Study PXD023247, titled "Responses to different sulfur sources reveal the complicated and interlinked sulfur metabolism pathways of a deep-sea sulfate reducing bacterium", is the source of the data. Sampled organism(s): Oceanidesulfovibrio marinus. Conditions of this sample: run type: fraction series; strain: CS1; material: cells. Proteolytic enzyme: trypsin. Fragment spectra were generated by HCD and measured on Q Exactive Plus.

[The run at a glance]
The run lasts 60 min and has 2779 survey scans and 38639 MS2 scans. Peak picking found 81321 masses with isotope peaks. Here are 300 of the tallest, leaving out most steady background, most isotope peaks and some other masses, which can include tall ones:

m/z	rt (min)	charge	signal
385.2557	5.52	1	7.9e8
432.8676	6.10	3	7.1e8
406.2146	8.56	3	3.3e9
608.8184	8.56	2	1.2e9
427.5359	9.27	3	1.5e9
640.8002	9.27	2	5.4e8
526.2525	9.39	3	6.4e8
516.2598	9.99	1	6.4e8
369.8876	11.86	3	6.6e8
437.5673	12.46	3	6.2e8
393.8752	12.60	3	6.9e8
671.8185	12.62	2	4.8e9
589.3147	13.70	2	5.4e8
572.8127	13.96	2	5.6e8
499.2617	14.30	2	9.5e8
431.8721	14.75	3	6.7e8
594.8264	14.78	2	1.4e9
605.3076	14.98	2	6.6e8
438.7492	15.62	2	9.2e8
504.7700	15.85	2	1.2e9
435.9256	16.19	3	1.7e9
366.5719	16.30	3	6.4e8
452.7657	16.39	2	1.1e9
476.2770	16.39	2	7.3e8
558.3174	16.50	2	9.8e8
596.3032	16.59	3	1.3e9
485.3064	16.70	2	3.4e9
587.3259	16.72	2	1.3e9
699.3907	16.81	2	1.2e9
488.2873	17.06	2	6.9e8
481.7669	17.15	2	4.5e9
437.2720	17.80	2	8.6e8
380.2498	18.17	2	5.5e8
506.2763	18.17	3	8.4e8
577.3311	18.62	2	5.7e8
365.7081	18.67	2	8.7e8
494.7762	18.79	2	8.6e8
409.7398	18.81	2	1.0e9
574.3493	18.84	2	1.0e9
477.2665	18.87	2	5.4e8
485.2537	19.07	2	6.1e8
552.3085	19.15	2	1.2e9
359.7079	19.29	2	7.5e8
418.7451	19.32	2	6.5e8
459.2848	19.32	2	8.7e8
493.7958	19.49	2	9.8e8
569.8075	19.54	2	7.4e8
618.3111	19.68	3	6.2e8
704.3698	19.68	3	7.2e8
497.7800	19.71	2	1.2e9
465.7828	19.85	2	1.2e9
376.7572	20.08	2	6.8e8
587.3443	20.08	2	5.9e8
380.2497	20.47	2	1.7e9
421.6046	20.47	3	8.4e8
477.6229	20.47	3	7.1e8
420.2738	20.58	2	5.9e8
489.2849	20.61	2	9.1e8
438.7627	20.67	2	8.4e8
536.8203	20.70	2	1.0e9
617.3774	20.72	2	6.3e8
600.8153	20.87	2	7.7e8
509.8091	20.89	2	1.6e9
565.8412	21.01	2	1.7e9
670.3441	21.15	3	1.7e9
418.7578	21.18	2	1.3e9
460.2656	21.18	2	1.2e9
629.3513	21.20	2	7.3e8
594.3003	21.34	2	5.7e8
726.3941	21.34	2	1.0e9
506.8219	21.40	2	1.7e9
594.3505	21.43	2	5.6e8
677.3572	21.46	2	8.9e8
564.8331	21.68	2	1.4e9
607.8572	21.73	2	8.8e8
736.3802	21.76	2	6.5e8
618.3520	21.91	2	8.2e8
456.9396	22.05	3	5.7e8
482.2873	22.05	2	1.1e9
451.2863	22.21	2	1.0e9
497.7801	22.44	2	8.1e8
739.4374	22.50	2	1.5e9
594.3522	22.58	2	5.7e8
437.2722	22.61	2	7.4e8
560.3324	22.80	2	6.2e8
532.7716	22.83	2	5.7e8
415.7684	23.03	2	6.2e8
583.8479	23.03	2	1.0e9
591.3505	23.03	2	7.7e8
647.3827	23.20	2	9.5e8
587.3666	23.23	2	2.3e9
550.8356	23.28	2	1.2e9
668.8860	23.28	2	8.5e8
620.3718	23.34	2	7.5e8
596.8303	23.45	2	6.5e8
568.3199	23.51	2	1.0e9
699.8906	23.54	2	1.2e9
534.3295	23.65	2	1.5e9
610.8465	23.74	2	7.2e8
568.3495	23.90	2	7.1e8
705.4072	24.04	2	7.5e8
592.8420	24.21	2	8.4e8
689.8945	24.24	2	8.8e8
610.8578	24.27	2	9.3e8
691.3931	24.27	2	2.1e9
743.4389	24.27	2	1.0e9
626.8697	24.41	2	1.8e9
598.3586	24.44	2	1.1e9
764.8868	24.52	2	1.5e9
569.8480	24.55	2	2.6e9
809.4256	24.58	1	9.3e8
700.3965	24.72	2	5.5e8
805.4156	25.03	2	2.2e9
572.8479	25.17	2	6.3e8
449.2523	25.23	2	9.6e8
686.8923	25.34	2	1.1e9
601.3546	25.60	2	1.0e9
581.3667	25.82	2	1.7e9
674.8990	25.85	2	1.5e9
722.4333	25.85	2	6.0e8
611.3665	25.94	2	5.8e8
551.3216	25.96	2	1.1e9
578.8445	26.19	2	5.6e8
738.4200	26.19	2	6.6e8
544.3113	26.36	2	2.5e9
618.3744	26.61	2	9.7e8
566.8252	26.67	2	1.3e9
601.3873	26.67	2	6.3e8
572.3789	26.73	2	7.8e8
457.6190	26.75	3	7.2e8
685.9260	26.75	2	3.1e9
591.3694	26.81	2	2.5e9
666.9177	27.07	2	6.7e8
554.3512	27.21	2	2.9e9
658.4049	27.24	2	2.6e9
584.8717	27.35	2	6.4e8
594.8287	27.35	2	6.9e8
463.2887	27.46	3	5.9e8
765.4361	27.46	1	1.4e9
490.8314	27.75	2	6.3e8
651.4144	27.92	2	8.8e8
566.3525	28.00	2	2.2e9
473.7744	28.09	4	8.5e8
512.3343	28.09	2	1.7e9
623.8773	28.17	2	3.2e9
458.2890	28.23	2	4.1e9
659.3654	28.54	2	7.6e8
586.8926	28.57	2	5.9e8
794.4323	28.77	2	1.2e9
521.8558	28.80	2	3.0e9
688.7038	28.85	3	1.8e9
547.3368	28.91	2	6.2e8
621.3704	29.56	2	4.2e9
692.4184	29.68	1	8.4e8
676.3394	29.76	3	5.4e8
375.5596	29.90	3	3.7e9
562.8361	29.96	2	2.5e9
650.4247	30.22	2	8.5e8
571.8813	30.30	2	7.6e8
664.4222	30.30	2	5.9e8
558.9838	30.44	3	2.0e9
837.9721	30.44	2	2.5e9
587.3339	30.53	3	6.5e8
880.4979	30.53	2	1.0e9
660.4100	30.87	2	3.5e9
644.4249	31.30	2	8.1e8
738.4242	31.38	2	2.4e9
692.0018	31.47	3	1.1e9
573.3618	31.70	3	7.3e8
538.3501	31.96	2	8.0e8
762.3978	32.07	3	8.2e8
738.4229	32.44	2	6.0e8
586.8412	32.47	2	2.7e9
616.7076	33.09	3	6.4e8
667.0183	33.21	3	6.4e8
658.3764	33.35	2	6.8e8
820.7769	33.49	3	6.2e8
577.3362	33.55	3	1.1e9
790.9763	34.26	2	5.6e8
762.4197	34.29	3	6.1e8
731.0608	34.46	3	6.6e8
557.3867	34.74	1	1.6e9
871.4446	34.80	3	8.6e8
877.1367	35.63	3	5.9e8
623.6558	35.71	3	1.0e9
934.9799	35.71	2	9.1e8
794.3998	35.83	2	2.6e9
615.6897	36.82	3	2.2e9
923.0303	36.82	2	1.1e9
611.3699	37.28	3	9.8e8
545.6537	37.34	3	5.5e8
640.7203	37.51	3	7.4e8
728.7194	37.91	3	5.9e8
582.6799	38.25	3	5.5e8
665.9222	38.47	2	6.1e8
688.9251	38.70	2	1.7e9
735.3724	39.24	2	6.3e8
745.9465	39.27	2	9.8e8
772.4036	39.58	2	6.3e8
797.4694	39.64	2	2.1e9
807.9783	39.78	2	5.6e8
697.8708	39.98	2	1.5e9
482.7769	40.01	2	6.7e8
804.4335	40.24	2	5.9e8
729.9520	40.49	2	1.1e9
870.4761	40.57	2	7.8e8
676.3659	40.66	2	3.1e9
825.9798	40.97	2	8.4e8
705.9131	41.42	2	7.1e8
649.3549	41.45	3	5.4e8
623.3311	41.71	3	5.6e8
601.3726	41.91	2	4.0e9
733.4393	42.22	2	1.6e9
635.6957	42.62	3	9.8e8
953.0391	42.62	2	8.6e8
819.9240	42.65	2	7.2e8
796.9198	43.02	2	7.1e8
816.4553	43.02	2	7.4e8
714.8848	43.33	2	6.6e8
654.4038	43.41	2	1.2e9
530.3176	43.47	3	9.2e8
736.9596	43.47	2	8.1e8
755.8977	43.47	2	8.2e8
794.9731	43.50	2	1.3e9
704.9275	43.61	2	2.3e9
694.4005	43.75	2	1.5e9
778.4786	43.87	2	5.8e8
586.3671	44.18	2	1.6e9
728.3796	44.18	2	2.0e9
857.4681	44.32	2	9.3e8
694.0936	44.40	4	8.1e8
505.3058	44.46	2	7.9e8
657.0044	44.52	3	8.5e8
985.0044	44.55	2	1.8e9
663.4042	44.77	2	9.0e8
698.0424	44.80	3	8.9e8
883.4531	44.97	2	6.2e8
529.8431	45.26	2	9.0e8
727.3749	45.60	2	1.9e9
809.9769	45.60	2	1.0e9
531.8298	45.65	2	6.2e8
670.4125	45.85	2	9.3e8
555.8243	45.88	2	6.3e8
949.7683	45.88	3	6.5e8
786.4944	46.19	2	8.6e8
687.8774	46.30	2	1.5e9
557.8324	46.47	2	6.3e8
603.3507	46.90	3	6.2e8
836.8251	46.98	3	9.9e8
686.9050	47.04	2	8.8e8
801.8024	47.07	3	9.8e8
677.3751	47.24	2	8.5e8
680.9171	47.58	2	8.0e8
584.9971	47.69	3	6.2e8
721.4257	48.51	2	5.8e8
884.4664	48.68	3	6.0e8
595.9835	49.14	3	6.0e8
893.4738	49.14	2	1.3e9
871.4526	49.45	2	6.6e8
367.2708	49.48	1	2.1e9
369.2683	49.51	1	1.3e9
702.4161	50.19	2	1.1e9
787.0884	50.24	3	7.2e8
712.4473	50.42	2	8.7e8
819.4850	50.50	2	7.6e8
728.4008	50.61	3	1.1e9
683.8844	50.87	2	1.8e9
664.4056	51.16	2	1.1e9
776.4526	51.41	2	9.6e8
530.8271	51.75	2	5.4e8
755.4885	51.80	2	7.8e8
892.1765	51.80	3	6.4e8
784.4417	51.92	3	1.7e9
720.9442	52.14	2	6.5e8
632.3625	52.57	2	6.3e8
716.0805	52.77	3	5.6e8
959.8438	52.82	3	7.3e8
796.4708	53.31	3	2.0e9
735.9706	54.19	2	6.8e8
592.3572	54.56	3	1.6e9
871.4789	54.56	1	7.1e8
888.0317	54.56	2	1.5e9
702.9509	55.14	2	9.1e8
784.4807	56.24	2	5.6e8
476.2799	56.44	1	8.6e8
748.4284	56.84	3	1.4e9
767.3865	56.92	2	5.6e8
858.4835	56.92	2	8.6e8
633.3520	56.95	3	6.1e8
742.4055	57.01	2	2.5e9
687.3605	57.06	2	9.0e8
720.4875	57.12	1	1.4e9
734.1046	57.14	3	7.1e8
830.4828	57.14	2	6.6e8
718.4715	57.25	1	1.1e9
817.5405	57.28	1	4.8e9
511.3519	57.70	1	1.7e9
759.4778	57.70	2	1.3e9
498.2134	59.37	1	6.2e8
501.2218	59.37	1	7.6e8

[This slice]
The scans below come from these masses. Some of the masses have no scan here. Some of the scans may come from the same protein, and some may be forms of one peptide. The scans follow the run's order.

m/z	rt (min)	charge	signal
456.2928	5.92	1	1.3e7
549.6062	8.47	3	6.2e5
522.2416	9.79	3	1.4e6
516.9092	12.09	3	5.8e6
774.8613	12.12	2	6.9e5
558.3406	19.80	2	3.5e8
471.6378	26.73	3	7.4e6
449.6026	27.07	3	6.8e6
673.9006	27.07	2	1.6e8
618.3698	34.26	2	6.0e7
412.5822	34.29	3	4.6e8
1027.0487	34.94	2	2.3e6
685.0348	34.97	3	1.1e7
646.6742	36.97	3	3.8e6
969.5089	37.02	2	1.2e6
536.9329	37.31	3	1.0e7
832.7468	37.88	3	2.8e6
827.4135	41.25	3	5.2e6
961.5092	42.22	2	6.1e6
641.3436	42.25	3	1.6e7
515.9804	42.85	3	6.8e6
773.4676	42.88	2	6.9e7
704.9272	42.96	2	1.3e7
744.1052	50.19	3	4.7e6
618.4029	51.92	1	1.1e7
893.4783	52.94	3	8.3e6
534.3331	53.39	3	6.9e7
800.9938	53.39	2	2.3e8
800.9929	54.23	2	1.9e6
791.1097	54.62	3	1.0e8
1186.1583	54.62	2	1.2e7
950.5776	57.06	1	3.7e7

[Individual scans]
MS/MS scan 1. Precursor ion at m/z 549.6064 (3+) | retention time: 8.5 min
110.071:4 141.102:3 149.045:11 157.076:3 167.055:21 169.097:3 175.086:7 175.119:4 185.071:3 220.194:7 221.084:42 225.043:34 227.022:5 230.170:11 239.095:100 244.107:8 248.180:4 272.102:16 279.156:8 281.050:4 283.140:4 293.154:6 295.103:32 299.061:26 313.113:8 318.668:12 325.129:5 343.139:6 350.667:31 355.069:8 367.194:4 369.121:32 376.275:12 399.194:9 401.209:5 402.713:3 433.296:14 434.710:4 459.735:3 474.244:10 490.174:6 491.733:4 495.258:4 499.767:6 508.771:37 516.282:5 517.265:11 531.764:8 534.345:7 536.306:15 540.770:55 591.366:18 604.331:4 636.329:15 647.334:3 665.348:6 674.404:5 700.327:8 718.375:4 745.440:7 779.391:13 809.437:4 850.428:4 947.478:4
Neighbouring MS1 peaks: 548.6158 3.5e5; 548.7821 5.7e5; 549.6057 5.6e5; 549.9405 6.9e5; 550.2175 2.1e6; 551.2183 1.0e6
Peak identities: {"376.28": "y1+", "536.31": "y2+", "665.35": "y3+", "779.39": "y4+", "850.43": "y5+", "947.48": "y6+", "474.24": "y6++", "293.15": "b3++", "700.33": "b4+", "350.67": "b4++", "399.19": "b5++", "434.71": "b6++", "491.73": "b7++", "647.33": "y3-H2O+", "636.33": "b4-CH4SO+", "110.07": "imm(H)", "230.17": "intact tag"}
Possible sequences:
1. [TMT6plex]-M[Oxidation]AHDPANEC[Carbamidomethyl]K[TMT6plex]	confident

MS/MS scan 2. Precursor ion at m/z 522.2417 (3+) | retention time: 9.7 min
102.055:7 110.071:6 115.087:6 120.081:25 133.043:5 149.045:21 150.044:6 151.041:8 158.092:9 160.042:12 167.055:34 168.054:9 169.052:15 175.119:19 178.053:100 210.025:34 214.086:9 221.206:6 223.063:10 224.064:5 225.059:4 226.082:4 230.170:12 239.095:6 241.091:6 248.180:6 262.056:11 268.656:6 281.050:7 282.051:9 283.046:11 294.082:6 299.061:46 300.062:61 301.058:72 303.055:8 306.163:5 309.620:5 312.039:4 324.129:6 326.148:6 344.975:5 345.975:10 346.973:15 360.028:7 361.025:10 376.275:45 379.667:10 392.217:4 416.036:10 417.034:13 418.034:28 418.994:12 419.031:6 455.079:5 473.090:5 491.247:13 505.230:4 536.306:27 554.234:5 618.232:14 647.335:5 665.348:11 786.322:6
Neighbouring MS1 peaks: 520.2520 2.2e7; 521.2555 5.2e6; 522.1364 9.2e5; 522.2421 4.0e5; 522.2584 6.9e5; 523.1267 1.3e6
Against scan 1, the neutral mass is about 82.09 Da lighter. The peaks in common include scan 1's y1+, y2+ and y3+. Shifted by that mass, divided by the ion's charge: that scan's b4+ to 618.23 (b5+ here), b4++ to 309.62 (b5++ here).
Peak identities: {"376.28": "y1+", "536.31": "y2+", "268.66": "y2++", "665.35": "y3+", "618.23": "b5+", "309.62": "b5++", "786.32": "b7+", "647.34": "y3-H2O+", "554.23": "b5-CH4SO+", "102.06": "imm(E)", "110.07": "imm(H)", "120.08": "imm(F)", "133.04": "imm(C(cam))", "230.17": "intact tag"}
Possible sequences:
1. FM[Oxidation]AHDPANEC[Carbamidomethyl]K[TMT6plex]	confident

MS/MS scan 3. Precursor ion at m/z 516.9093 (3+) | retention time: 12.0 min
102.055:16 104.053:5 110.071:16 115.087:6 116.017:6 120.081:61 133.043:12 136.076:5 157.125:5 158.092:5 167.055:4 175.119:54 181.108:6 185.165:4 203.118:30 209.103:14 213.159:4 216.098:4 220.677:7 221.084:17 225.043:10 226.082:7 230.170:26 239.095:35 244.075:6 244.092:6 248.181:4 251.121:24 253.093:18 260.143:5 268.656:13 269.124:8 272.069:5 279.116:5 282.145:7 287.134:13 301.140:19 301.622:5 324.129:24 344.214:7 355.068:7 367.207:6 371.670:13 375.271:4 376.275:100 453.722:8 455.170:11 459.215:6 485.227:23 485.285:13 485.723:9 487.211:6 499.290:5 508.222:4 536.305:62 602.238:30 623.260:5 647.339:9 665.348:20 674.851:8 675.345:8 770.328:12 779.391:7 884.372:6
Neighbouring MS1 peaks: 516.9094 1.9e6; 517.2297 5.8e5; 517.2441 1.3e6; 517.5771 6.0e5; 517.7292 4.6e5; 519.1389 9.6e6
Against scan 2, this peptide measures about 16.00 Da lighter. Recurring here: scan 2's y1+, y2+, y2++ and y3+. Moved by the same mass, divided by the ion's charge: that scan's b5+ to 602.24, b5++ to 301.62, b7+ to 770.33.
Peak identities: {"376.28": "y1+", "536.31": "y2+", "268.66": "y2++", "665.35": "y3+", "779.39": "y4+", "279.12": "b2+", "487.21": "b4+", "602.24": "b5+", "301.62": "b5++", "770.33": "b7+", "884.37": "b8+", "260.14": "y2-NH3++", "647.34": "y3-H2O+", "251.12": "a2+", "459.22": "a4+", "181.11": "internal AH-CO", "209.10": "internal AH", "216.10": "internal NE-CO", "226.08": "internal NE-H2O", "244.09": "internal NE", "253.09": "internal HD", "324.13": "internal AHD", "455.17": "internal MAHD", "102.06": "imm(E)", "104.05": "imm(M)", "110.07": "imm(H)", "120.08": "imm(F)", "133.04": "imm(C(cam))", "230.17": "intact tag"}
Possible sequences:
1. FMAHDPANEC[Carbamidomethyl]K[TMT6plex]	confident

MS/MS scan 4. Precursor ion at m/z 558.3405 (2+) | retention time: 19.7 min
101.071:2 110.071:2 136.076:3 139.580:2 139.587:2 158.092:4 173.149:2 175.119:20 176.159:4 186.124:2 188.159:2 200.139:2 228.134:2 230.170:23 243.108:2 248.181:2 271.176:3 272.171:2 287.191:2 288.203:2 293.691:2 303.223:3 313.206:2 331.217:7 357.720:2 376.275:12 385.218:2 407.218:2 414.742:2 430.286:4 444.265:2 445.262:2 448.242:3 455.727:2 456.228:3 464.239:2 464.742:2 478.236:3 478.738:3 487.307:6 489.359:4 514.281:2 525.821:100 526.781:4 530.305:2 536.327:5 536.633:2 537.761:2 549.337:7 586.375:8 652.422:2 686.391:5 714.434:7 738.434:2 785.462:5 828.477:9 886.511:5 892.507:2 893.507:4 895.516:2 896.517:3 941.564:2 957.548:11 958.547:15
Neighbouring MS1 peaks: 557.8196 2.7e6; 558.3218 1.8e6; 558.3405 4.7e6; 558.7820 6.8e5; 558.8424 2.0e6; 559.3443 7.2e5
Peak identities: {"175.12": "y1+", "288.20": "y2+", "357.72": "y7++", "785.46": "y8+", "331.22": "b1+", "714.43": "b5+", "828.48": "b7+", "941.56": "b8+", "158.09": "y1-NH3+", "271.18": "y2-NH3+", "385.22": "y4-NH3+", "303.22": "a1+", "549.34": "precursor-H2O++", "228.13": "internal LGG", "101.07": "imm(Q)", "230.17": "intact tag"}
Possible sequences:
1. [TMT6plex]-TAQALGGIR	tentative
2. [TMT6plex]-TAQALGIGR	doubtful
The peaks leave doubt about the order of one residue pair.

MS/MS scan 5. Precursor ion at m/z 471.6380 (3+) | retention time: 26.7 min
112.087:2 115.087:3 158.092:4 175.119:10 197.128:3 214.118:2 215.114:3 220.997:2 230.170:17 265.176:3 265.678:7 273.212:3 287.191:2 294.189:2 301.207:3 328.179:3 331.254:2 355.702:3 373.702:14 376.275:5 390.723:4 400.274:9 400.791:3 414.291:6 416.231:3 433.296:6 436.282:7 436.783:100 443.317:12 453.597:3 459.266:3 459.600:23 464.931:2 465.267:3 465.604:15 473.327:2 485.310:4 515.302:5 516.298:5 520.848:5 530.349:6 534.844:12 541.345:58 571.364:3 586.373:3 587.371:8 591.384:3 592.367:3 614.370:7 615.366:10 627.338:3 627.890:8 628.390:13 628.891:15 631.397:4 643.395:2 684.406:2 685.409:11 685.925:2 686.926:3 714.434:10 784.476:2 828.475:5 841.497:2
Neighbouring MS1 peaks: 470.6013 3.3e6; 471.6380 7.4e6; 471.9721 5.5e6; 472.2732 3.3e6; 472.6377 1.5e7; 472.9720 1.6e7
Peak identities: {"175.12": "y1+", "541.35": "y5+", "287.19": "b1+", "436.78": "b4++", "485.31": "b5++", "534.84": "b6++", "591.38": "b7++", "158.09": "y1-NH3+", "215.11": "y2-NH3+", "586.37": "internal K[TMT6plex]LD", "112.09": "imm(R-NH3)", "230.17": "intact tag"}
Possible sequences:
1. [TMT6plex]-GK[TMT6plex]LDPVIGR	confident

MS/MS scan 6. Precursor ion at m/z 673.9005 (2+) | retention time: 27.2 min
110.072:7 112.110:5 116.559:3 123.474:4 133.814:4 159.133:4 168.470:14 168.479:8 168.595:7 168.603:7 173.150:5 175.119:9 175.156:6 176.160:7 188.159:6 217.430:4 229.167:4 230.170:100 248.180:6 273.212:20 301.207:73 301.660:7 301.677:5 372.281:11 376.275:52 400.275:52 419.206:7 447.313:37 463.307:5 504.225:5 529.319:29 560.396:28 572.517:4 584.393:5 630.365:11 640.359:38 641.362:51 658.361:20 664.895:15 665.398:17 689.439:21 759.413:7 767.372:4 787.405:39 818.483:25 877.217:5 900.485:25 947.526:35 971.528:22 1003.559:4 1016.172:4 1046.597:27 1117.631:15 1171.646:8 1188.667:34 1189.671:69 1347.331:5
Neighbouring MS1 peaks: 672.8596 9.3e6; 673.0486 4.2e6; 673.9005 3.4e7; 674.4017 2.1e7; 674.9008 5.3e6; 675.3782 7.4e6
Peak identities: {"376.28": "y1+", "447.31": "y2+", "560.40": "y3+", "689.44": "y4+", "818.48": "y5+", "947.53": "y6+", "1046.60": "y7+", "301.21": "b1+", "400.28": "b2+", "529.32": "b3+", "658.36": "b4+", "787.41": "b5+", "900.49": "b6+", "971.53": "b7+", "273.21": "a1+", "372.28": "a2+", "630.37": "a4+", "759.41": "a5+", "664.90": "precursor-H2O++", "230.17": "intact tag", "665.40": "precursor-H2O++ 13C"}
Possible sequences:
1. [TMT6plex]-AVEEELAK[TMT6plex]	confident

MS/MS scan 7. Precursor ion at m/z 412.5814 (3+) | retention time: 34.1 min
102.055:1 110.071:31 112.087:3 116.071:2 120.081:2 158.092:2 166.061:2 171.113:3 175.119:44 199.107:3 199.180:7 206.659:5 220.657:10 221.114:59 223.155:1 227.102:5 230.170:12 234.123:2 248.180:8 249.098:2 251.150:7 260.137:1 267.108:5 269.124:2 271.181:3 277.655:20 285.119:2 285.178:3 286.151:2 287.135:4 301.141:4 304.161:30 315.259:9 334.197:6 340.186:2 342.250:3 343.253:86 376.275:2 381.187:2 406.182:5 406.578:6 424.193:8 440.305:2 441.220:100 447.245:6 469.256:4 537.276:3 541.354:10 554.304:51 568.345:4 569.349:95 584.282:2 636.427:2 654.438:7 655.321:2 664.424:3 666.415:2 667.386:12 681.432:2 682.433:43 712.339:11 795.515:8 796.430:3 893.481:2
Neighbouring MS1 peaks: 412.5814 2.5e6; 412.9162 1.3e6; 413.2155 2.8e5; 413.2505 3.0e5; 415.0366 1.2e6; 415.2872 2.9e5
Peak identities: {"175.12": "y1+", "304.16": "y2+", "441.22": "y3+", "221.11": "y3++", "554.30": "y4+", "277.66": "y4++", "667.39": "y5+", "334.20": "y5++", "796.43": "y6+", "893.48": "y7+", "447.25": "y7++", "343.25": "b1+", "440.31": "b2+", "569.35": "b3+", "682.43": "b4+", "795.52": "b5+", "158.09": "y1-NH3+", "286.15": "y2-H2O+", "287.14": "y2-NH3+", "424.19": "y3-NH3+", "537.28": "y4-NH3+", "664.42": "b4-H2O+", "315.26": "a1+", "541.35": "a3+", "654.44": "a4+", "406.58": "precursor-H2O+++", "199.11": "internal PE-CO", "223.16": "internal LH-CO", "227.10": "internal PE", "249.10": "internal HE-H2O", "251.15": "internal LH", "267.11": "internal HE", "340.19": "internal PEL", "102.06": "imm(E)", "110.07": "imm(H)", "112.09": "imm(R-NH3)", "230.17": "intact tag"}
Possible sequences:
1. [TMT6plex]-LPELLHER	confident

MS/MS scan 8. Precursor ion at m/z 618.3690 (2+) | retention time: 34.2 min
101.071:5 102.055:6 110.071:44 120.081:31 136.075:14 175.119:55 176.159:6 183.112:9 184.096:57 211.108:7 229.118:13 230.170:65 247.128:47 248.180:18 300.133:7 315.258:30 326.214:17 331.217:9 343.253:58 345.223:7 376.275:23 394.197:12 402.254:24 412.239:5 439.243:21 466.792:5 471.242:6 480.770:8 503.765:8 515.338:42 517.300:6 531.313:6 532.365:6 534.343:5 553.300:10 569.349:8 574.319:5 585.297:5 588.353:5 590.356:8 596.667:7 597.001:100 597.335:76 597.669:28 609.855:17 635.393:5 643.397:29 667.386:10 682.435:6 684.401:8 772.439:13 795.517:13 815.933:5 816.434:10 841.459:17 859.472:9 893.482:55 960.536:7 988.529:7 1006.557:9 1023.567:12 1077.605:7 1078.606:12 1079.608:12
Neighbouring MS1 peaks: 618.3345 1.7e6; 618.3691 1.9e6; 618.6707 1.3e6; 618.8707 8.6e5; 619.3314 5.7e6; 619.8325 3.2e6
The same neutral mass as scan 7, at another charge and at about the same time. The peaks in common include that scan's b1+, b3+, b4+, b5+, y1+, y5+ and y7+.
Peak identities: {"175.12": "y1+", "667.39": "y5+", "893.48": "y7+", "343.25": "b1+", "569.35": "b3+", "682.44": "b4+", "795.52": "b5+", "466.79": "b6++", "531.31": "b7++", "315.26": "a1+", "609.86": "precursor-NH3++", "102.06": "imm(E)", "110.07": "imm(H)", "230.17": "intact tag"}
Possible sequences:
1. [TMT6plex]-LPELLHER	confident

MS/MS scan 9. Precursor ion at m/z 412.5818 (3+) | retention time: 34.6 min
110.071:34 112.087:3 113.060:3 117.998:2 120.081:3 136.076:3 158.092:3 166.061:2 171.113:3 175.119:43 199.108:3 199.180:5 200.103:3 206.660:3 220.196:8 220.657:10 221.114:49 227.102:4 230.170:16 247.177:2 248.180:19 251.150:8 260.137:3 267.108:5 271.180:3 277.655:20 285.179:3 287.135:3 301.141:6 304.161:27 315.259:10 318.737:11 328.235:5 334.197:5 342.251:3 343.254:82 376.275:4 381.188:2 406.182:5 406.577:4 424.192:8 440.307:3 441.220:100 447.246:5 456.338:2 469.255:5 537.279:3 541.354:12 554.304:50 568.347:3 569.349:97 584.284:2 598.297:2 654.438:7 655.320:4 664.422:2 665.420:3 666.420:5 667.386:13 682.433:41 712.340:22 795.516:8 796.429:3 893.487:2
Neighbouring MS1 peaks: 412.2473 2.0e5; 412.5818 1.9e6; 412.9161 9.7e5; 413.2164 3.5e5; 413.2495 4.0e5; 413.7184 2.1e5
The same neutral mass as scan 8, in a different charge state and at about the same time. The peaks in common include scan 8's b1+, b3+, b4+, b5+, y1+, y5+ and y7+.
Peak identities: {"175.12": "y1+", "304.16": "y2+", "441.22": "y3+", "221.11": "y3++", "554.30": "y4+", "277.66": "y4++", "667.39": "y5+", "334.20": "y5++", "796.43": "y6+", "893.49": "y7+", "447.25": "y7++", "343.25": "b1+", "440.31": "b2+", "569.35": "b3+", "682.43": "b4+", "795.52": "b5+", "158.09": "y1-NH3+", "287.14": "y2-NH3+", "424.19": "y3-NH3+", "537.28": "y4-NH3+", "664.42": "b4-H2O+", "315.26": "a1+", "541.35": "a3+", "654.44": "a4+", "406.58": "precursor-H2O+++", "199.11": "internal PE-CO", "227.10": "internal PE", "251.15": "internal LH", "267.11": "internal HE", "110.07": "imm(H)", "112.09": "imm(R-NH3)", "230.17": "intact tag"}
Possible sequences:
1. [TMT6plex]-LPELLHER	confident

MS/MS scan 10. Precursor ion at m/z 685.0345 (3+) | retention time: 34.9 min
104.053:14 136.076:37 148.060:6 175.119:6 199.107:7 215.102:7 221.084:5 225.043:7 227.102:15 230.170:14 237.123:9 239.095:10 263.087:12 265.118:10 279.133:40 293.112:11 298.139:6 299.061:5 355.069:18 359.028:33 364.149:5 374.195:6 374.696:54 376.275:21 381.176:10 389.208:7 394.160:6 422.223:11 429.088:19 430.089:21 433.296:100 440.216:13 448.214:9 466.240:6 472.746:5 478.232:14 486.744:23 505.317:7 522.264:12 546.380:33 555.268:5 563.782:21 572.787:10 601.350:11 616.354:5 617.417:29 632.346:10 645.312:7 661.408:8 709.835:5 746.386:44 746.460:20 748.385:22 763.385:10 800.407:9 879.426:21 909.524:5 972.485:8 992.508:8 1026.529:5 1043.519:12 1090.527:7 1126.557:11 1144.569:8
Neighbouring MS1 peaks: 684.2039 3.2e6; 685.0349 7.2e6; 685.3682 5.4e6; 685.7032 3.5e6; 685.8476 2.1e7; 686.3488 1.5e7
Peak identities: {"376.28": "y1+", "433.30": "y2+", "546.38": "y3+", "617.42": "y4+", "746.46": "y5+", "909.52": "y6+", "632.35": "b4+", "746.39": "b5+", "972.49": "b7+", "1043.52": "b8+", "1144.57": "b9+", "1126.56": "b9-H2O+", "298.14": "internal PEA", "364.15": "internal YEA", "394.16": "internal TYE", "136.08": "imm(Y)", "230.17": "intact tag"}
Possible sequences:
1. [TMT6plex]-VTSDNPEATYEALGK[TMT6plex]	confident

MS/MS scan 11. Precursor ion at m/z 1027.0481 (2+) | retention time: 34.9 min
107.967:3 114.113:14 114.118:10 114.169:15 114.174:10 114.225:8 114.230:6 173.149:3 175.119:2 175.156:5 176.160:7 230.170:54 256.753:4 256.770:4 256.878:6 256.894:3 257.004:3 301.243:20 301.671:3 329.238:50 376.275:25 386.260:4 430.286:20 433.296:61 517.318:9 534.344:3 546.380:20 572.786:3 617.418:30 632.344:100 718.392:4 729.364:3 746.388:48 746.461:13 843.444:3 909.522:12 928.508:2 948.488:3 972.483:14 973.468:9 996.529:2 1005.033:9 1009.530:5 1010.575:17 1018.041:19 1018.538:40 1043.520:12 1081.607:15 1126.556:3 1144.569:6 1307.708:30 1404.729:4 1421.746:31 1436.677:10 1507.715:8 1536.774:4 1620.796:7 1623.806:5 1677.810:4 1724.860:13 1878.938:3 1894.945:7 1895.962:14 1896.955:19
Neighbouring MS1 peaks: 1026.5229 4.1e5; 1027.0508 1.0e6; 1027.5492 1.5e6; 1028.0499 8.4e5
Same neutral mass as scan 10, at another charge and at about the same time. Shared peaks include that scan's b8+, b9+, y1+, y2+, y3+, y4+, y5+ and y6+.
Peak identities: {"376.28": "y1+", "433.30": "y2+", "546.38": "y3+", "617.42": "y4+", "746.46": "y5+", "909.52": "y6+", "1010.58": "y7+", "1081.61": "y8+", "1307.71": "y10+", "1421.75": "y11+", "1536.77": "y12+", "1623.81": "y13+", "1724.86": "y14+", "329.24": "b1+", "430.29": "b2+", "517.32": "b3+", "632.34": "b4+", "746.39": "b5+", "843.44": "b6+", "972.48": "b7+", "1043.52": "b8+", "1144.57": "b9+", "1436.68": "b11+", "1507.72": "b12+", "1620.80": "b13+", "1677.81": "b14+", "1404.73": "y11-NH3+", "729.36": "b5-NH3+", "1126.56": "b9-H2O+", "301.24": "a1+", "718.39": "a5+", "1018.04": "precursor-H2O++", "1018.54": "precursor-NH3++", "230.17": "intact tag"}
Possible sequences:
1. [TMT6plex]-VTSDNPEATYEALGK[TMT6plex]	confident

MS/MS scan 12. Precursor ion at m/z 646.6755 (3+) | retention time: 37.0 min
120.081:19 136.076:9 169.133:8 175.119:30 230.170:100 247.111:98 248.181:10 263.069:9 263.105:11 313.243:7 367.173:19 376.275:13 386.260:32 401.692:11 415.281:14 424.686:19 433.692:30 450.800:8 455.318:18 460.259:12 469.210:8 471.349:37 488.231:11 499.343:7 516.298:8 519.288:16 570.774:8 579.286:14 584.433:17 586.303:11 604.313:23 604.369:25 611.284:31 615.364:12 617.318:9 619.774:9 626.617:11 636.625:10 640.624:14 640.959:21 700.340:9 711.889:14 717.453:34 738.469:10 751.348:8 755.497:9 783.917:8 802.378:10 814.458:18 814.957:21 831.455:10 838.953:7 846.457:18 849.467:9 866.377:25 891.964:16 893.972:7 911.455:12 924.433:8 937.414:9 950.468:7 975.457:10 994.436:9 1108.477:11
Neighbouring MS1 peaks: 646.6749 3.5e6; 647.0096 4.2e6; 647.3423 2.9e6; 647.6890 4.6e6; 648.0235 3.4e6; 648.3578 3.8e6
Peak identities: {"247.11": "y2+", "604.37": "y3+", "717.45": "y4+", "460.26": "b2+", "604.31": "b4+", "751.35": "b5+", "866.38": "b6+", "937.41": "b7+", "994.44": "b8+", "1108.48": "b9+", "846.46": "b12++", "586.30": "b4-H2O+", "802.38": "b6-CH4SO+", "584.43": "internal LLK[TMT6plex]", "230.17": "intact tag"}
Possible sequences:
1. [TMT6plex]-TEGSM[Oxidation]DAGNLLK[TMT6plex]PM	confident

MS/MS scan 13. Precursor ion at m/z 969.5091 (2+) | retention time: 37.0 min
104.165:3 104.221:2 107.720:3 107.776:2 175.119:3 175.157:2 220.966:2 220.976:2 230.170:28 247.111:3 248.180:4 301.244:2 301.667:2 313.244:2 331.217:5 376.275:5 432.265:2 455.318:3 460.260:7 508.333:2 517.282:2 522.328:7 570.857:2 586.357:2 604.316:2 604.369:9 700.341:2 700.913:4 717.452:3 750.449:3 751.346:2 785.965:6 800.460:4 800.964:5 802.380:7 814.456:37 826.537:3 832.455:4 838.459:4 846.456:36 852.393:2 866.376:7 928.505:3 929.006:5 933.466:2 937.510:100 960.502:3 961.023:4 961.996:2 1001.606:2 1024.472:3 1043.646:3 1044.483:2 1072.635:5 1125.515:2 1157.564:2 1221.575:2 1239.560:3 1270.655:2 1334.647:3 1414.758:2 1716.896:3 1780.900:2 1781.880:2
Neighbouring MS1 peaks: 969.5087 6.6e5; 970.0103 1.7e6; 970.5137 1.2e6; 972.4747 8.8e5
The same neutral mass as scan 12, at another charge and at about the same time. Recurring here: that scan's b2+, b4+, b5+, b6+, b12++, y2+, y3+ and y4+.
Peak identities: {"247.11": "y2+", "604.37": "y3+", "717.45": "y4+", "1001.61": "y7+", "1072.64": "y8+", "331.22": "b1+", "460.26": "b2+", "517.28": "b3+", "604.32": "b4+", "751.35": "b5+", "866.38": "b6+", "1334.65": "b11+", "846.46": "b12++", "586.36": "y3-H2O+", "1414.76": "y12-CH4SO+", "802.38": "b6-CH4SO+", "1044.48": "b9-CH4SO+", "1157.56": "b10-CH4SO+", "1270.66": "b11-CH4SO+", "432.27": "a2+", "937.51": "precursor-CH4SO++", "960.50": "precursor-H2O++", "230.17": "intact tag"}
Possible sequences:
1. [TMT6plex]-TEGSM[Oxidation]DAGNLLK[TMT6plex]PM	confident

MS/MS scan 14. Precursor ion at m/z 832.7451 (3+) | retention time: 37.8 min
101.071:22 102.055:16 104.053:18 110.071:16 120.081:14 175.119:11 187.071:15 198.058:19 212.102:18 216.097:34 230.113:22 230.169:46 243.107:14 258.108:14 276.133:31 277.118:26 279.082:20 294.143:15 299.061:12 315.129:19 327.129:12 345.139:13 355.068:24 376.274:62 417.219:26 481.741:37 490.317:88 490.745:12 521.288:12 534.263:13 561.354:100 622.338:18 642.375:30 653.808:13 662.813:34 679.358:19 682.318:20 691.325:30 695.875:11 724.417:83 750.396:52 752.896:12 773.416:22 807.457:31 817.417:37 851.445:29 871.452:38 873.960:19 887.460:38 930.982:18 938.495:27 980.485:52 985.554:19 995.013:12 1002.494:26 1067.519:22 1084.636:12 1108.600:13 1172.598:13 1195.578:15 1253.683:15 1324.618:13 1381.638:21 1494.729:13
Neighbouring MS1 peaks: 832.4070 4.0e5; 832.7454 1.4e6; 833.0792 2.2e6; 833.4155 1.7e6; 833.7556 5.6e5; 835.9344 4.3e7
Peak identities: {"376.27": "y1+", "490.32": "y2+", "561.35": "y3+", "724.42": "y4+", "871.45": "y5+", "1002.49": "y6+", "1172.60": "y8+", "521.29": "b3+", "622.34": "b4+", "679.36": "b5+", "750.40": "b6+", "851.45": "b7+", "980.49": "b8+", "1067.52": "b9+", "1195.58": "b10+", "1324.62": "b11+", "1381.64": "b12+", "1494.73": "b13+", "807.46": "y5-CH4SO+", "938.50": "y6-CH4SO+", "1108.60": "y8-CH4SO+", "187.07": "internal EG", "212.10": "internal TGA-H2O", "216.10": "internal SQ", "230.11": "internal TGA", "258.11": "internal QE", "279.08": "internal MM[Oxidation]", "315.13": "internal QEG", "327.13": "internal ESQ-H2O", "345.14": "internal ESQ", "101.07": "imm(Q)", "102.06": "imm(E)", "104.05": "imm(M)", "120.08": "imm(F)", "230.17": "intact tag"}
Possible sequences:
1. [TMT6plex]-GSFTGATESQEGLMM[Oxidation]YANK[TMT6plex]	confident

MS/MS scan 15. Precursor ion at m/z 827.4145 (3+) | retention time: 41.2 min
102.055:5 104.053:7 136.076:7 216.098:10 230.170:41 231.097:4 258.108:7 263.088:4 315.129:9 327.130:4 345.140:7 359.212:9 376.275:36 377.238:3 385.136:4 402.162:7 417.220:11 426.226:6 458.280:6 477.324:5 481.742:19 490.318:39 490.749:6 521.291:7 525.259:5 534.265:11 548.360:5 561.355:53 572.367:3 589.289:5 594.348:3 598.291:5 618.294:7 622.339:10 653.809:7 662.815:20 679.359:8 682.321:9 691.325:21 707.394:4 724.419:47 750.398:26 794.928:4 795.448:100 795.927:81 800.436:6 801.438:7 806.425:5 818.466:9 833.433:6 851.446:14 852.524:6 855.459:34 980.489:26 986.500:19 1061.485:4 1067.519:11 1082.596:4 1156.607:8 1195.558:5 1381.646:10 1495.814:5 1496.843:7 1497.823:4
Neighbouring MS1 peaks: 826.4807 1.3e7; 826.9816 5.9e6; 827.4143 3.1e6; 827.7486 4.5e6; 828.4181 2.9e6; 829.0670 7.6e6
Against scan 14, the neutral mass is about 15.99 Da lighter. The peaks in common include that scan's b7+, b8+, b9+, b12+, y1+, y2+, y3+ and y4+. Moved by the same mass: that scan's y5+ to 855.46, y6+ to 986.50, y8+ to 1156.61.
Peak identities: {"376.28": "y1+", "490.32": "y2+", "561.36": "y3+", "724.42": "y4+", "855.46": "y5+", "986.50": "y6+", "1156.61": "y8+", "521.29": "b3+", "622.34": "b4+", "679.36": "b5+", "750.40": "b6+", "851.45": "b7+", "980.49": "b8+", "1067.52": "b9+", "1381.65": "b12+", "707.39": "y4-NH3+", "833.43": "b7-H2O+", "594.35": "a4+", "216.10": "internal SQ", "231.10": "internal TE", "258.11": "internal QE", "263.09": "internal MM", "315.13": "internal QEG", "327.13": "internal ESQ-H2O", "345.14": "internal ESQ", "402.16": "internal SQEG", "102.06": "imm(E)", "104.05": "imm(M)", "136.08": "imm(Y)", "230.17": "intact tag"}
Possible sequences:
1. [TMT6plex]-GSFTGATESQEGLMMYANK[TMT6plex]	confident

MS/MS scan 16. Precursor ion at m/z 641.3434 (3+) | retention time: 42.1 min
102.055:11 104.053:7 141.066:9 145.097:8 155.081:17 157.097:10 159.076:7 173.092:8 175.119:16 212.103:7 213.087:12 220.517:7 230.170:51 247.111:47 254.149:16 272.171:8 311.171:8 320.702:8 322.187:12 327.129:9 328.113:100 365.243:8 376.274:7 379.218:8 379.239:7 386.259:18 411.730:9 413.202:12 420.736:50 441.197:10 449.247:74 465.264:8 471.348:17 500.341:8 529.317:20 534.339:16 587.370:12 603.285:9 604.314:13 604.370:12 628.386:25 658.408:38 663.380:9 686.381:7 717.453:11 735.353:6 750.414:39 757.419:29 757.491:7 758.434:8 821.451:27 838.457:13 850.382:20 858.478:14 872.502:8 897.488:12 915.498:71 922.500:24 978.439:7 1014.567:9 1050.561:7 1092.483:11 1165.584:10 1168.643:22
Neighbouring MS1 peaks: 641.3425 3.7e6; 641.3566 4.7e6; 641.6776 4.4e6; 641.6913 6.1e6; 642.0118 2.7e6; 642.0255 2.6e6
Relative to scan 13, this peptide measures about 16.00 Da lighter. Recurring here: scan 13's b4+, y2+, y3+ and y4+. Shifted by that mass, divided by the ion's charge: that scan's b5+ to 735.35, b6+ to 850.38, b12++ to 838.46.
Peak identities: {"247.11": "y2+", "604.37": "y3+", "717.45": "y4+", "604.31": "b4+", "735.35": "b5+", "850.38": "b6+", "978.44": "b8+", "1092.48": "b9+", "838.46": "b12++", "102.06": "imm(E)", "104.05": "imm(M)", "230.17": "intact tag"}
Possible sequences:
1. [TMT6plex]-TEGSMDAGNLLK[TMT6plex]PM	fairly confident

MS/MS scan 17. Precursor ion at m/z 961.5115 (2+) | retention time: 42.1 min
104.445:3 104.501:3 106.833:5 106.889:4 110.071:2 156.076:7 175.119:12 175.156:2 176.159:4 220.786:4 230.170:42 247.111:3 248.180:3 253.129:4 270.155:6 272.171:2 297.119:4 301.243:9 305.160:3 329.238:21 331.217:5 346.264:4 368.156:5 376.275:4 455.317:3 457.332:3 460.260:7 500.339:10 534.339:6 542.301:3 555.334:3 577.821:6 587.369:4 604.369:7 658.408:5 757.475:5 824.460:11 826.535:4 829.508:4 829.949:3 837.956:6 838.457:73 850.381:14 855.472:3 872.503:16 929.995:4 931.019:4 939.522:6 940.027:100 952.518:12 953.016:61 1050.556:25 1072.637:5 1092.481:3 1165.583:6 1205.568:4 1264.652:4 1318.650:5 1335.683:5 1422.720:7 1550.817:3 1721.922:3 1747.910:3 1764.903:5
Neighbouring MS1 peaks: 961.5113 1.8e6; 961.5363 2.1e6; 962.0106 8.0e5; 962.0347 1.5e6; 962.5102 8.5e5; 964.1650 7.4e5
The same neutral mass as scan 16, in a different charge state and at about the same time. The peaks in common include scan 16's b6+, b9+, b12++, y2+ and y3+.
Peak identities: {"247.11": "y2+", "604.37": "y3+", "1072.64": "y8+", "331.22": "b1+", "460.26": "b2+", "850.38": "b6+", "1092.48": "b9+", "1205.57": "b10+", "1318.65": "b11+", "838.46": "b12++", "829.95": "b12-NH3++", "230.17": "intact tag"}
Possible sequences:
1. [TMT6plex]-TEGSMDAGNLLK[TMT6plex]PM	confident

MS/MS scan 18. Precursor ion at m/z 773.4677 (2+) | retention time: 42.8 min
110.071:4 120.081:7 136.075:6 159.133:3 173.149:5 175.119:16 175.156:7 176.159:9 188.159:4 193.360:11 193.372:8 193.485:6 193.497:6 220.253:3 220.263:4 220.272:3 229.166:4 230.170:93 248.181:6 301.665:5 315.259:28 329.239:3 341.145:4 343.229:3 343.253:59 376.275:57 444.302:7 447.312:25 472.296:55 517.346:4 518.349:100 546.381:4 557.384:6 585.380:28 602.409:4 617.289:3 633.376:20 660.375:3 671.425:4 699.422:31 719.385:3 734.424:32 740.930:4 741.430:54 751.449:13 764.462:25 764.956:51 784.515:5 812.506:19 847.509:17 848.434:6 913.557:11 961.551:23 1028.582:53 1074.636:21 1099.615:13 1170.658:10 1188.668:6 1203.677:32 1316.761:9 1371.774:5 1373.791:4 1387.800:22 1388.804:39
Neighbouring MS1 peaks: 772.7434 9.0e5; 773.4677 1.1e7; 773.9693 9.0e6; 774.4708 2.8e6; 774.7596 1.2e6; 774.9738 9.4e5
Peak identities: {"376.28": "y1+", "447.31": "y2+", "518.35": "y3+", "633.38": "y4+", "734.42": "y5+", "847.51": "y6+", "961.55": "y7+", "1074.64": "y8+", "1203.68": "y9+", "343.25": "b1+", "472.30": "b2+", "585.38": "b3+", "699.42": "b4+", "812.51": "b5+", "913.56": "b6+", "1028.58": "b7+", "1099.62": "b8+", "1170.66": "b9+", "315.26": "a1+", "444.30": "a2+", "557.38": "a3+", "671.43": "a4+", "784.52": "a5+", "764.46": "precursor-H2O++", "764.96": "precursor-NH3++", "230.17": "intact tag"}
Possible sequences:
1. [TMT6plex]-IELNLTDAAK[TMT6plex]	confident

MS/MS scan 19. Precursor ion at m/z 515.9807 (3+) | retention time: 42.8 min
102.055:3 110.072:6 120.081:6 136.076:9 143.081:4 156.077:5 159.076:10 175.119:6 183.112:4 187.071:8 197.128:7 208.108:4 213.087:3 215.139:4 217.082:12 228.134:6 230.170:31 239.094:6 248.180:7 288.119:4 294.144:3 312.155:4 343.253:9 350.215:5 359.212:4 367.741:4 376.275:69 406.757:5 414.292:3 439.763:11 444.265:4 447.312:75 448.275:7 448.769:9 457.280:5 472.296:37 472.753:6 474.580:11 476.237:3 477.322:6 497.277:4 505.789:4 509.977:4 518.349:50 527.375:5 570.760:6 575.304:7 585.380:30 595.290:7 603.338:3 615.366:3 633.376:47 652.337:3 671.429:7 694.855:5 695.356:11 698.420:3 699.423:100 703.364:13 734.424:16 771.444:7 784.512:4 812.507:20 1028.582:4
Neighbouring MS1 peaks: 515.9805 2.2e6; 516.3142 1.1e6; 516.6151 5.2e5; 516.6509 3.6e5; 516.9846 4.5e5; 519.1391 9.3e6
The same neutral mass as scan 18, at another charge and at about the same time. Shared peaks include scan 18's b4+, b5+, b7+, y1+, y2+, y3+, y4+ and y5+.
Peak identities: {"376.28": "y1+", "447.31": "y2+", "518.35": "y3+", "633.38": "y4+", "734.42": "y5+", "343.25": "b1+", "472.30": "b2+", "585.38": "b3+", "699.42": "b4+", "812.51": "b5+", "1028.58": "b7+", "615.37": "y4-H2O+", "671.43": "a4+", "784.51": "a5+", "509.98": "precursor-H2O+++", "143.08": "internal AA", "159.08": "internal DA-CO", "187.07": "internal DA", "197.13": "internal LT-H2O", "215.14": "internal LT", "217.08": "internal TD", "228.13": "internal LN", "288.12": "internal TDA", "102.06": "imm(E)", "230.17": "intact tag"}
Possible sequences:
1. [TMT6plex]-IELNLTDAAK[TMT6plex]	confident

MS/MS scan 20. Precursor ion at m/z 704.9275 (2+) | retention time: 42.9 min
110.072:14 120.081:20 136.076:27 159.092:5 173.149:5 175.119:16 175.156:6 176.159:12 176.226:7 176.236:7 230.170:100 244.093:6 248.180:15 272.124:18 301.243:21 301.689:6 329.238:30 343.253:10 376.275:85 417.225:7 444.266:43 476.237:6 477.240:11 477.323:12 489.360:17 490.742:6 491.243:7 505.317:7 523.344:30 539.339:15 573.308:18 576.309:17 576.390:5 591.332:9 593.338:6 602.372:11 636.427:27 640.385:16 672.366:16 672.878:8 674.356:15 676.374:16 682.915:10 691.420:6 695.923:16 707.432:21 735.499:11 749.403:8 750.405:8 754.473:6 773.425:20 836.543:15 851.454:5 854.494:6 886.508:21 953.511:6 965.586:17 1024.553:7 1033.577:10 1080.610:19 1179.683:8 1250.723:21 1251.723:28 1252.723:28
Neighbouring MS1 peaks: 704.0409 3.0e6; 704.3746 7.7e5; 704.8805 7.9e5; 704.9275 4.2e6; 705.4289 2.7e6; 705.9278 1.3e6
Peak identities: {"376.28": "y1+", "523.34": "y2+", "636.43": "y3+", "735.50": "y4+", "836.54": "y5+", "965.59": "y6+", "1080.61": "y7+", "329.24": "b1+", "444.27": "b2+", "573.31": "b3+", "674.36": "b4+", "773.43": "b5+", "886.51": "b6+", "1033.58": "b7+", "301.24": "a1+", "695.92": "precursor-H2O++", "120.08": "imm(F)", "230.17": "intact tag"}
Possible sequences:
1. [TMT6plex]-VDETVLFK[TMT6plex]	confident

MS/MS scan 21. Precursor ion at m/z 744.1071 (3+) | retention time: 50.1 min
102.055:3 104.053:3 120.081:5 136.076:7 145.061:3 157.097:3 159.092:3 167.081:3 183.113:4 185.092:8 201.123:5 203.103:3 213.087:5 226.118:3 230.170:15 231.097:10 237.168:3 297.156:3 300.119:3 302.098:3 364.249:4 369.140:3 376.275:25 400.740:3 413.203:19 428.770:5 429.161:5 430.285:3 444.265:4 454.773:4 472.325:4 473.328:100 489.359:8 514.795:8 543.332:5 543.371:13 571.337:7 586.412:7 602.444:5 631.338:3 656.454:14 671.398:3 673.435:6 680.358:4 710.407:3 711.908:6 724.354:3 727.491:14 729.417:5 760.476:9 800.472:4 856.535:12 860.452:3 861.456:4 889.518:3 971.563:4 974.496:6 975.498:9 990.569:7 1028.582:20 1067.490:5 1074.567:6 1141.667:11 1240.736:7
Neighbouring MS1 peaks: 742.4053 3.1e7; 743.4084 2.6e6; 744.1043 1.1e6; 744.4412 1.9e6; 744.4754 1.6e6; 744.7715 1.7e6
Peak identities: {"376.28": "y1+", "473.33": "y2+", "237.17": "y2++", "586.41": "y3+", "760.48": "y5+", "889.52": "y6+", "990.57": "y7+", "430.29": "b2+", "543.37": "b3+", "656.45": "b4+", "727.49": "b5+", "856.54": "b6+", "971.56": "b7+", "1028.58": "b8+", "1141.67": "b9+", "1240.74": "b10+", "183.11": "internal VT-H2O", "201.12": "internal VT", "203.10": "internal TE-CO", "213.09": "internal TE-H2O", "231.10": "internal TE", "302.10": "internal EN[Deamidated]G", "102.06": "imm(E)", "230.17": "intact tag"}
Possible sequences:
1. [TMT6plex]-SLILAEN[Deamidated]GLVTESSLPK[TMT6plex]	confident

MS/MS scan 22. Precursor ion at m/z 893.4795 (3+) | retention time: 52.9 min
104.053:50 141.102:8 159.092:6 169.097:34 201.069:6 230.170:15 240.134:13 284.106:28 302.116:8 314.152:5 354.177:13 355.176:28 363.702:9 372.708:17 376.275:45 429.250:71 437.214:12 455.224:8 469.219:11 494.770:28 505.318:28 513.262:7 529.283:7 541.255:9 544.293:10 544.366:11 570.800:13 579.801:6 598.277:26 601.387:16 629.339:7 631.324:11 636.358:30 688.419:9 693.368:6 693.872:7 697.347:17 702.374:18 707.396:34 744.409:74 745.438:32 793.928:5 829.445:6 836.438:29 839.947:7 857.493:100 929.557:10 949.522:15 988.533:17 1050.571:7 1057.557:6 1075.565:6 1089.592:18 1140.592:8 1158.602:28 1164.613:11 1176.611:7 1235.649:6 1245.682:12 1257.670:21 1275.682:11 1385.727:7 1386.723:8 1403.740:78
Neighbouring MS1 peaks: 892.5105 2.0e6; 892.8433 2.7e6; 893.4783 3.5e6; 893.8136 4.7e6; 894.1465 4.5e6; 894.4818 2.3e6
Peak identities: {"376.28": "y1+", "505.32": "y2+", "636.36": "y3+", "707.40": "y4+", "836.44": "y5+", "949.52": "y6+", "1050.57": "y7+", "1164.61": "y8+", "1235.65": "y9+", "1403.74": "y11+", "702.37": "y11++", "544.29": "b3+", "631.32": "b4+", "744.41": "b5+", "857.49": "b6+", "988.53": "b7+", "1075.57": "b8+", "1176.61": "b9+", "1275.68": "b10+", "1385.73": "y11-H2O+", "1386.72": "y11-NH3+", "693.37": "y11-H2O++", "1057.56": "b8-H2O+", "1158.60": "b9-H2O+", "1257.67": "b10-H2O+", "141.10": "internal PA-CO", "169.10": "internal PA", "240.13": "internal PAA", "354.18": "internal PAAN", "455.22": "internal PAANT", "104.05": "imm(M)", "230.17": "intact tag", "693.87": "y11-H2O++ 13C"}
Possible sequences:
1. [TMT6plex]-QADSLIMSTVPAANTLEAMEK[TMT6plex]	confident

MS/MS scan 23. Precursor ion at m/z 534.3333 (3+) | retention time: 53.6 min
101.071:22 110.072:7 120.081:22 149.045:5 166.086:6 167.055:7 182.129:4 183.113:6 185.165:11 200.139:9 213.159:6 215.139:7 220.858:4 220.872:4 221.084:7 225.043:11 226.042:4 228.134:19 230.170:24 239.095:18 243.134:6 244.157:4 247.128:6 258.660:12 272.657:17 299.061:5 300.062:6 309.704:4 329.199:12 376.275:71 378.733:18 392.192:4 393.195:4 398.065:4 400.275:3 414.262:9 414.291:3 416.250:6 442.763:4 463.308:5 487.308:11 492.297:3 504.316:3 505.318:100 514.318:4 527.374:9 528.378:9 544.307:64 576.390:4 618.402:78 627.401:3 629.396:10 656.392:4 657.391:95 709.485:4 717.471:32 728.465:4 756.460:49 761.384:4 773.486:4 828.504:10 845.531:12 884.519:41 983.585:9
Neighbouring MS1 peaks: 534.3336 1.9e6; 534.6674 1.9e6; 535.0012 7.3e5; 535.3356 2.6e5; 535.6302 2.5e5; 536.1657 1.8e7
Peak identities: {"376.28": "y1+", "505.32": "y2+", "618.40": "y3+", "309.70": "y3++", "717.47": "y4+", "845.53": "y5+", "416.25": "b1+", "544.31": "b2+", "657.39": "b3+", "756.46": "b4+", "884.52": "b5+", "983.59": "b6+", "487.31": "y2-H2O+", "244.16": "y2-H2O++", "828.50": "y5-NH3+", "414.26": "y5-H2O++", "629.40": "a3+", "728.47": "a4+", "185.17": "internal LV-CO", "200.14": "internal VQ-CO", "213.16": "internal LV", "215.14": "internal LE-CO", "228.13": "internal VQ", "243.13": "internal LE", "101.07": "imm(Q)", "230.17": "intact tag"}
Possible sequences:
1. [TMT6plex]-WQLVQVLEK[TMT6plex]	confident

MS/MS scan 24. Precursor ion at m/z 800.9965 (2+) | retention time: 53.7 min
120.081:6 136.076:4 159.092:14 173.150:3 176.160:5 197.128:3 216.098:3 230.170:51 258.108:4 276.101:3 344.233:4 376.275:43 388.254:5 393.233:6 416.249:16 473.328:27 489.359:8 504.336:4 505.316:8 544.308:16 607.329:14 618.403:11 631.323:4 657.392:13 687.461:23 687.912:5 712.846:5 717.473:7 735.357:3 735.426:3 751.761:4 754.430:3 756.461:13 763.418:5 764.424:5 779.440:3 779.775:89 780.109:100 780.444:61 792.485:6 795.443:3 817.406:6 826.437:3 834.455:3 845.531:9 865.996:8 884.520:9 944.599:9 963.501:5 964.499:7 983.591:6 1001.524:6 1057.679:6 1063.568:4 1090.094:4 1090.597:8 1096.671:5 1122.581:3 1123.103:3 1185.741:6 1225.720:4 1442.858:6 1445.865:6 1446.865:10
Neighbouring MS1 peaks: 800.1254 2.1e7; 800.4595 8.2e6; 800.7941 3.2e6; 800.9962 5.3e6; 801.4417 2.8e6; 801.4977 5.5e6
The same neutral mass as scan 23, in a different charge state and at about the same time. Recurring here: scan 23's b4+, b5+, b6+, y1+, y2+, y3+, y4+ and y5+.
Peak identities: {"376.28": "y1+", "505.32": "y2+", "618.40": "y3+", "717.47": "y4+", "845.53": "y5+", "944.60": "y6+", "1057.68": "y7+", "1185.74": "y8+", "416.25": "b1+", "544.31": "b2+", "657.39": "b3+", "756.46": "b4+", "884.52": "b5+", "983.59": "b6+", "1096.67": "b7+", "1225.72": "b8+", "388.25": "a1+", "792.49": "precursor-NH3++", "159.09": "imm(W)", "230.17": "intact tag"}
Possible sequences:
1. [TMT6plex]-WQLVQVLEK[TMT6plex]	confident

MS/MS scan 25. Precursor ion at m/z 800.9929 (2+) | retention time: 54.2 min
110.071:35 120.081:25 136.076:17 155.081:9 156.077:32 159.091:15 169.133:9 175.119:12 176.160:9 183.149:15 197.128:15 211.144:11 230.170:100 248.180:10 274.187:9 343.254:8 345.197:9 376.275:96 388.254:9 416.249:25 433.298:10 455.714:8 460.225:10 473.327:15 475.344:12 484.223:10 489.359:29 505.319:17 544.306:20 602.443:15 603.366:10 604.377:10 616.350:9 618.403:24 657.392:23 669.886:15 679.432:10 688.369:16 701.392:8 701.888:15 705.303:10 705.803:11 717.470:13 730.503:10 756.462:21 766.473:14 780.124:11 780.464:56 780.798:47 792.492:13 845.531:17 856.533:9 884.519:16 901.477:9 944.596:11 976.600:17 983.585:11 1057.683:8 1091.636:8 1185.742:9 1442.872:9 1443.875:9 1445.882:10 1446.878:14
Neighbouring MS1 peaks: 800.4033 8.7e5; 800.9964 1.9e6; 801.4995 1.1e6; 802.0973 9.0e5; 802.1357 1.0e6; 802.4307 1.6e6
The same neutral mass as scan 23, at another charge. The peaks in common include scan 23's b4+, b5+, b6+, y1+, y2+, y3+, y4+ and y5+.
Peak identities: {"376.28": "y1+", "505.32": "y2+", "618.40": "y3+", "717.47": "y4+", "845.53": "y5+", "944.60": "y6+", "1057.68": "y7+", "1185.74": "y8+", "416.25": "b1+", "544.31": "b2+", "657.39": "b3+", "756.46": "b4+", "884.52": "b5+", "983.59": "b6+", "388.25": "a1+", "159.09": "imm(W)", "230.17": "intact tag"}
Possible sequences:
1. [TMT6plex]-WQLVQVLEK[TMT6plex]	confident

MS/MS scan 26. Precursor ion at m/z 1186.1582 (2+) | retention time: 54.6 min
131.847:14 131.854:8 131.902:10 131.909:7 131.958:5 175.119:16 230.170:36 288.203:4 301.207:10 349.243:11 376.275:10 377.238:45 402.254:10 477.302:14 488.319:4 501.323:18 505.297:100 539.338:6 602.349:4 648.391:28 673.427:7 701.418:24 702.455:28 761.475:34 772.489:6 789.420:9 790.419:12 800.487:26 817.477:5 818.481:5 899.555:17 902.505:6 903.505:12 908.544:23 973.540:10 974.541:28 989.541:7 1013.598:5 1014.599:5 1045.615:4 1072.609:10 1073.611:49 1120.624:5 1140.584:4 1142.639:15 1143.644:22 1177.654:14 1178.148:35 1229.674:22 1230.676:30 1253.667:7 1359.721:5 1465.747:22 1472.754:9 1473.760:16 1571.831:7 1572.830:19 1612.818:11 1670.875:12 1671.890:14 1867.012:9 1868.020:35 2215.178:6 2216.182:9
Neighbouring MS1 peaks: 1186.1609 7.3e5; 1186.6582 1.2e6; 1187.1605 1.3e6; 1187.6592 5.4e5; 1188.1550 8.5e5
Peak identities: {"175.12": "y1+", "288.20": "y2+", "488.32": "y4+", "702.46": "y6+", "817.48": "y7+", "1229.67": "y11+", "1472.75": "y13+", "1571.83": "y14+", "1867.01": "y17+", "377.24": "b1+", "505.30": "b2+", "602.35": "b3+", "701.42": "b4+", "800.49": "b5+", "899.56": "b6+", "1013.60": "b7+", "1142.64": "b8+", "349.24": "a1+", "477.30": "a2+", "673.43": "a4+", "772.49": "a5+", "1177.65": "precursor-NH3++", "230.17": "intact tag", "818.48": "y7+ 13C", "1014.60": "b7+ 13C", "1178.15": "precursor-NH3++ 13C", "1230.68": "y11+ 13C", "1473.76": "y13+ 13C"}
Possible sequences:
1. [TMT6plex]-FQPVVVNEPSVEDTISILR	confident

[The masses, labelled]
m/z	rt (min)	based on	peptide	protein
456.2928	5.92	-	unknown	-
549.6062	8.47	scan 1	[TMT6plex]-M[Oxidation]AHDPANEC[Carbamidomethyl]K[TMT6plex]	rpsQ
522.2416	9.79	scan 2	FM[Oxidation]AHDPANEC[Carbamidomethyl]K[TMT6plex]	rpsQ
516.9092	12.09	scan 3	FMAHDPANEC[Carbamidomethyl]K[TMT6plex]	rpsQ
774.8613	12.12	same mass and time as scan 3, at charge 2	FMAHDPANEC[Carbamidomethyl]K[TMT6plex]	rpsQ
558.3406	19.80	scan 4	[TMT6plex]-TAQALGGIR (uncertain)	-
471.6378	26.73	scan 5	[TMT6plex]-GK[TMT6plex]LDPVIGR	clpB
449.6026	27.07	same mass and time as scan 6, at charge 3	[TMT6plex]-AVEEELAK[TMT6plex]	clpB
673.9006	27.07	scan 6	[TMT6plex]-AVEEELAK[TMT6plex]	clpB
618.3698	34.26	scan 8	[TMT6plex]-LPELLHER	clpB
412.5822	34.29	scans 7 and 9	[TMT6plex]-LPELLHER	clpB
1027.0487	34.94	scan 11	[TMT6plex]-VTSDNPEATYEALGK[TMT6plex]	clpB
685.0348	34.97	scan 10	[TMT6plex]-VTSDNPEATYEALGK[TMT6plex]	clpB
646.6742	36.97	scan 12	[TMT6plex]-TEGSM[Oxidation]DAGNLLK[TMT6plex]PM	clpB
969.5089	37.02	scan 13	[TMT6plex]-TEGSM[Oxidation]DAGNLLK[TMT6plex]PM	clpB
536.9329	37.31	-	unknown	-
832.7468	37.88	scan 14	[TMT6plex]-GSFTGATESQEGLMM[Oxidation]YANK[TMT6plex]	Sigma-54-dependent Fis family transcriptional regulator (A0A6P1Z9N8)
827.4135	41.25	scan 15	[TMT6plex]-GSFTGATESQEGLMMYANK[TMT6plex]	Sigma-54-dependent Fis family transcriptional regulator (A0A6P1Z9N8)
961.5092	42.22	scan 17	[TMT6plex]-TEGSMDAGNLLK[TMT6plex]PM	clpB
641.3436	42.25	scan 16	[TMT6plex]-TEGSMDAGNLLK[TMT6plex]PM	clpB
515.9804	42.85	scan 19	[TMT6plex]-IELNLTDAAK[TMT6plex]	clpB
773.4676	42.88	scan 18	[TMT6plex]-IELNLTDAAK[TMT6plex]	clpB
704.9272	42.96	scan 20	[TMT6plex]-VDETVLFK[TMT6plex]	clpB
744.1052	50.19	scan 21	[TMT6plex]-SLILAEN[Deamidated]GLVTESSLPK[TMT6plex]	Sigma-54-dependent Fis family transcriptional regulator (A0A6P1Z9N8)
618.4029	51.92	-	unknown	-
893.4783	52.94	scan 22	[TMT6plex]-QADSLIMSTVPAANTLEAMEK[TMT6plex]	Sigma-54-dependent Fis family transcriptional regulator (A0A6P1Z9N8)
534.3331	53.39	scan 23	[TMT6plex]-WQLVQVLEK[TMT6plex]	rpsQ
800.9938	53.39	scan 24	[TMT6plex]-WQLVQVLEK[TMT6plex]	rpsQ
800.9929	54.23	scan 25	[TMT6plex]-WQLVQVLEK[TMT6plex]	rpsQ
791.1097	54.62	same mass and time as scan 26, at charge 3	[TMT6plex]-FQPVVVNEPSVEDTISILR	clpB
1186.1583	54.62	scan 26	[TMT6plex]-FQPVVVNEPSVEDTISILR	clpB
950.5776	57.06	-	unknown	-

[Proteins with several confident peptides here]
- Scans 1, 2, 3, 23, 24 and 25: 3 peptides of Small ribosomal subunit protein uS17 (rpsQ, A0A6P1ZH15). These scans cover residues 48-58 and 77-85 of its 87 residues.
- Scans 5, 6, 7, 8, 9, 10, 11, 12, 13, 16, 17, 18, 19, 20 and 26: 8 peptides of Chaperone protein ClpB (clpB, A0ABX6NDD3). These scans cover residues 63-70, 154-168, 180-188, 294-307, 338-356, 574-581, 771-778 and 805-814 of its 884 residues.
- Scans 14, 15, 21 and 22: 3 peptides of Sigma-54-dependent Fis family transcriptional regulator (DQK91_21600, A0A6P1Z9N8). These scans cover residues 220-238, 370-386 and 392-412 of its 449 residues.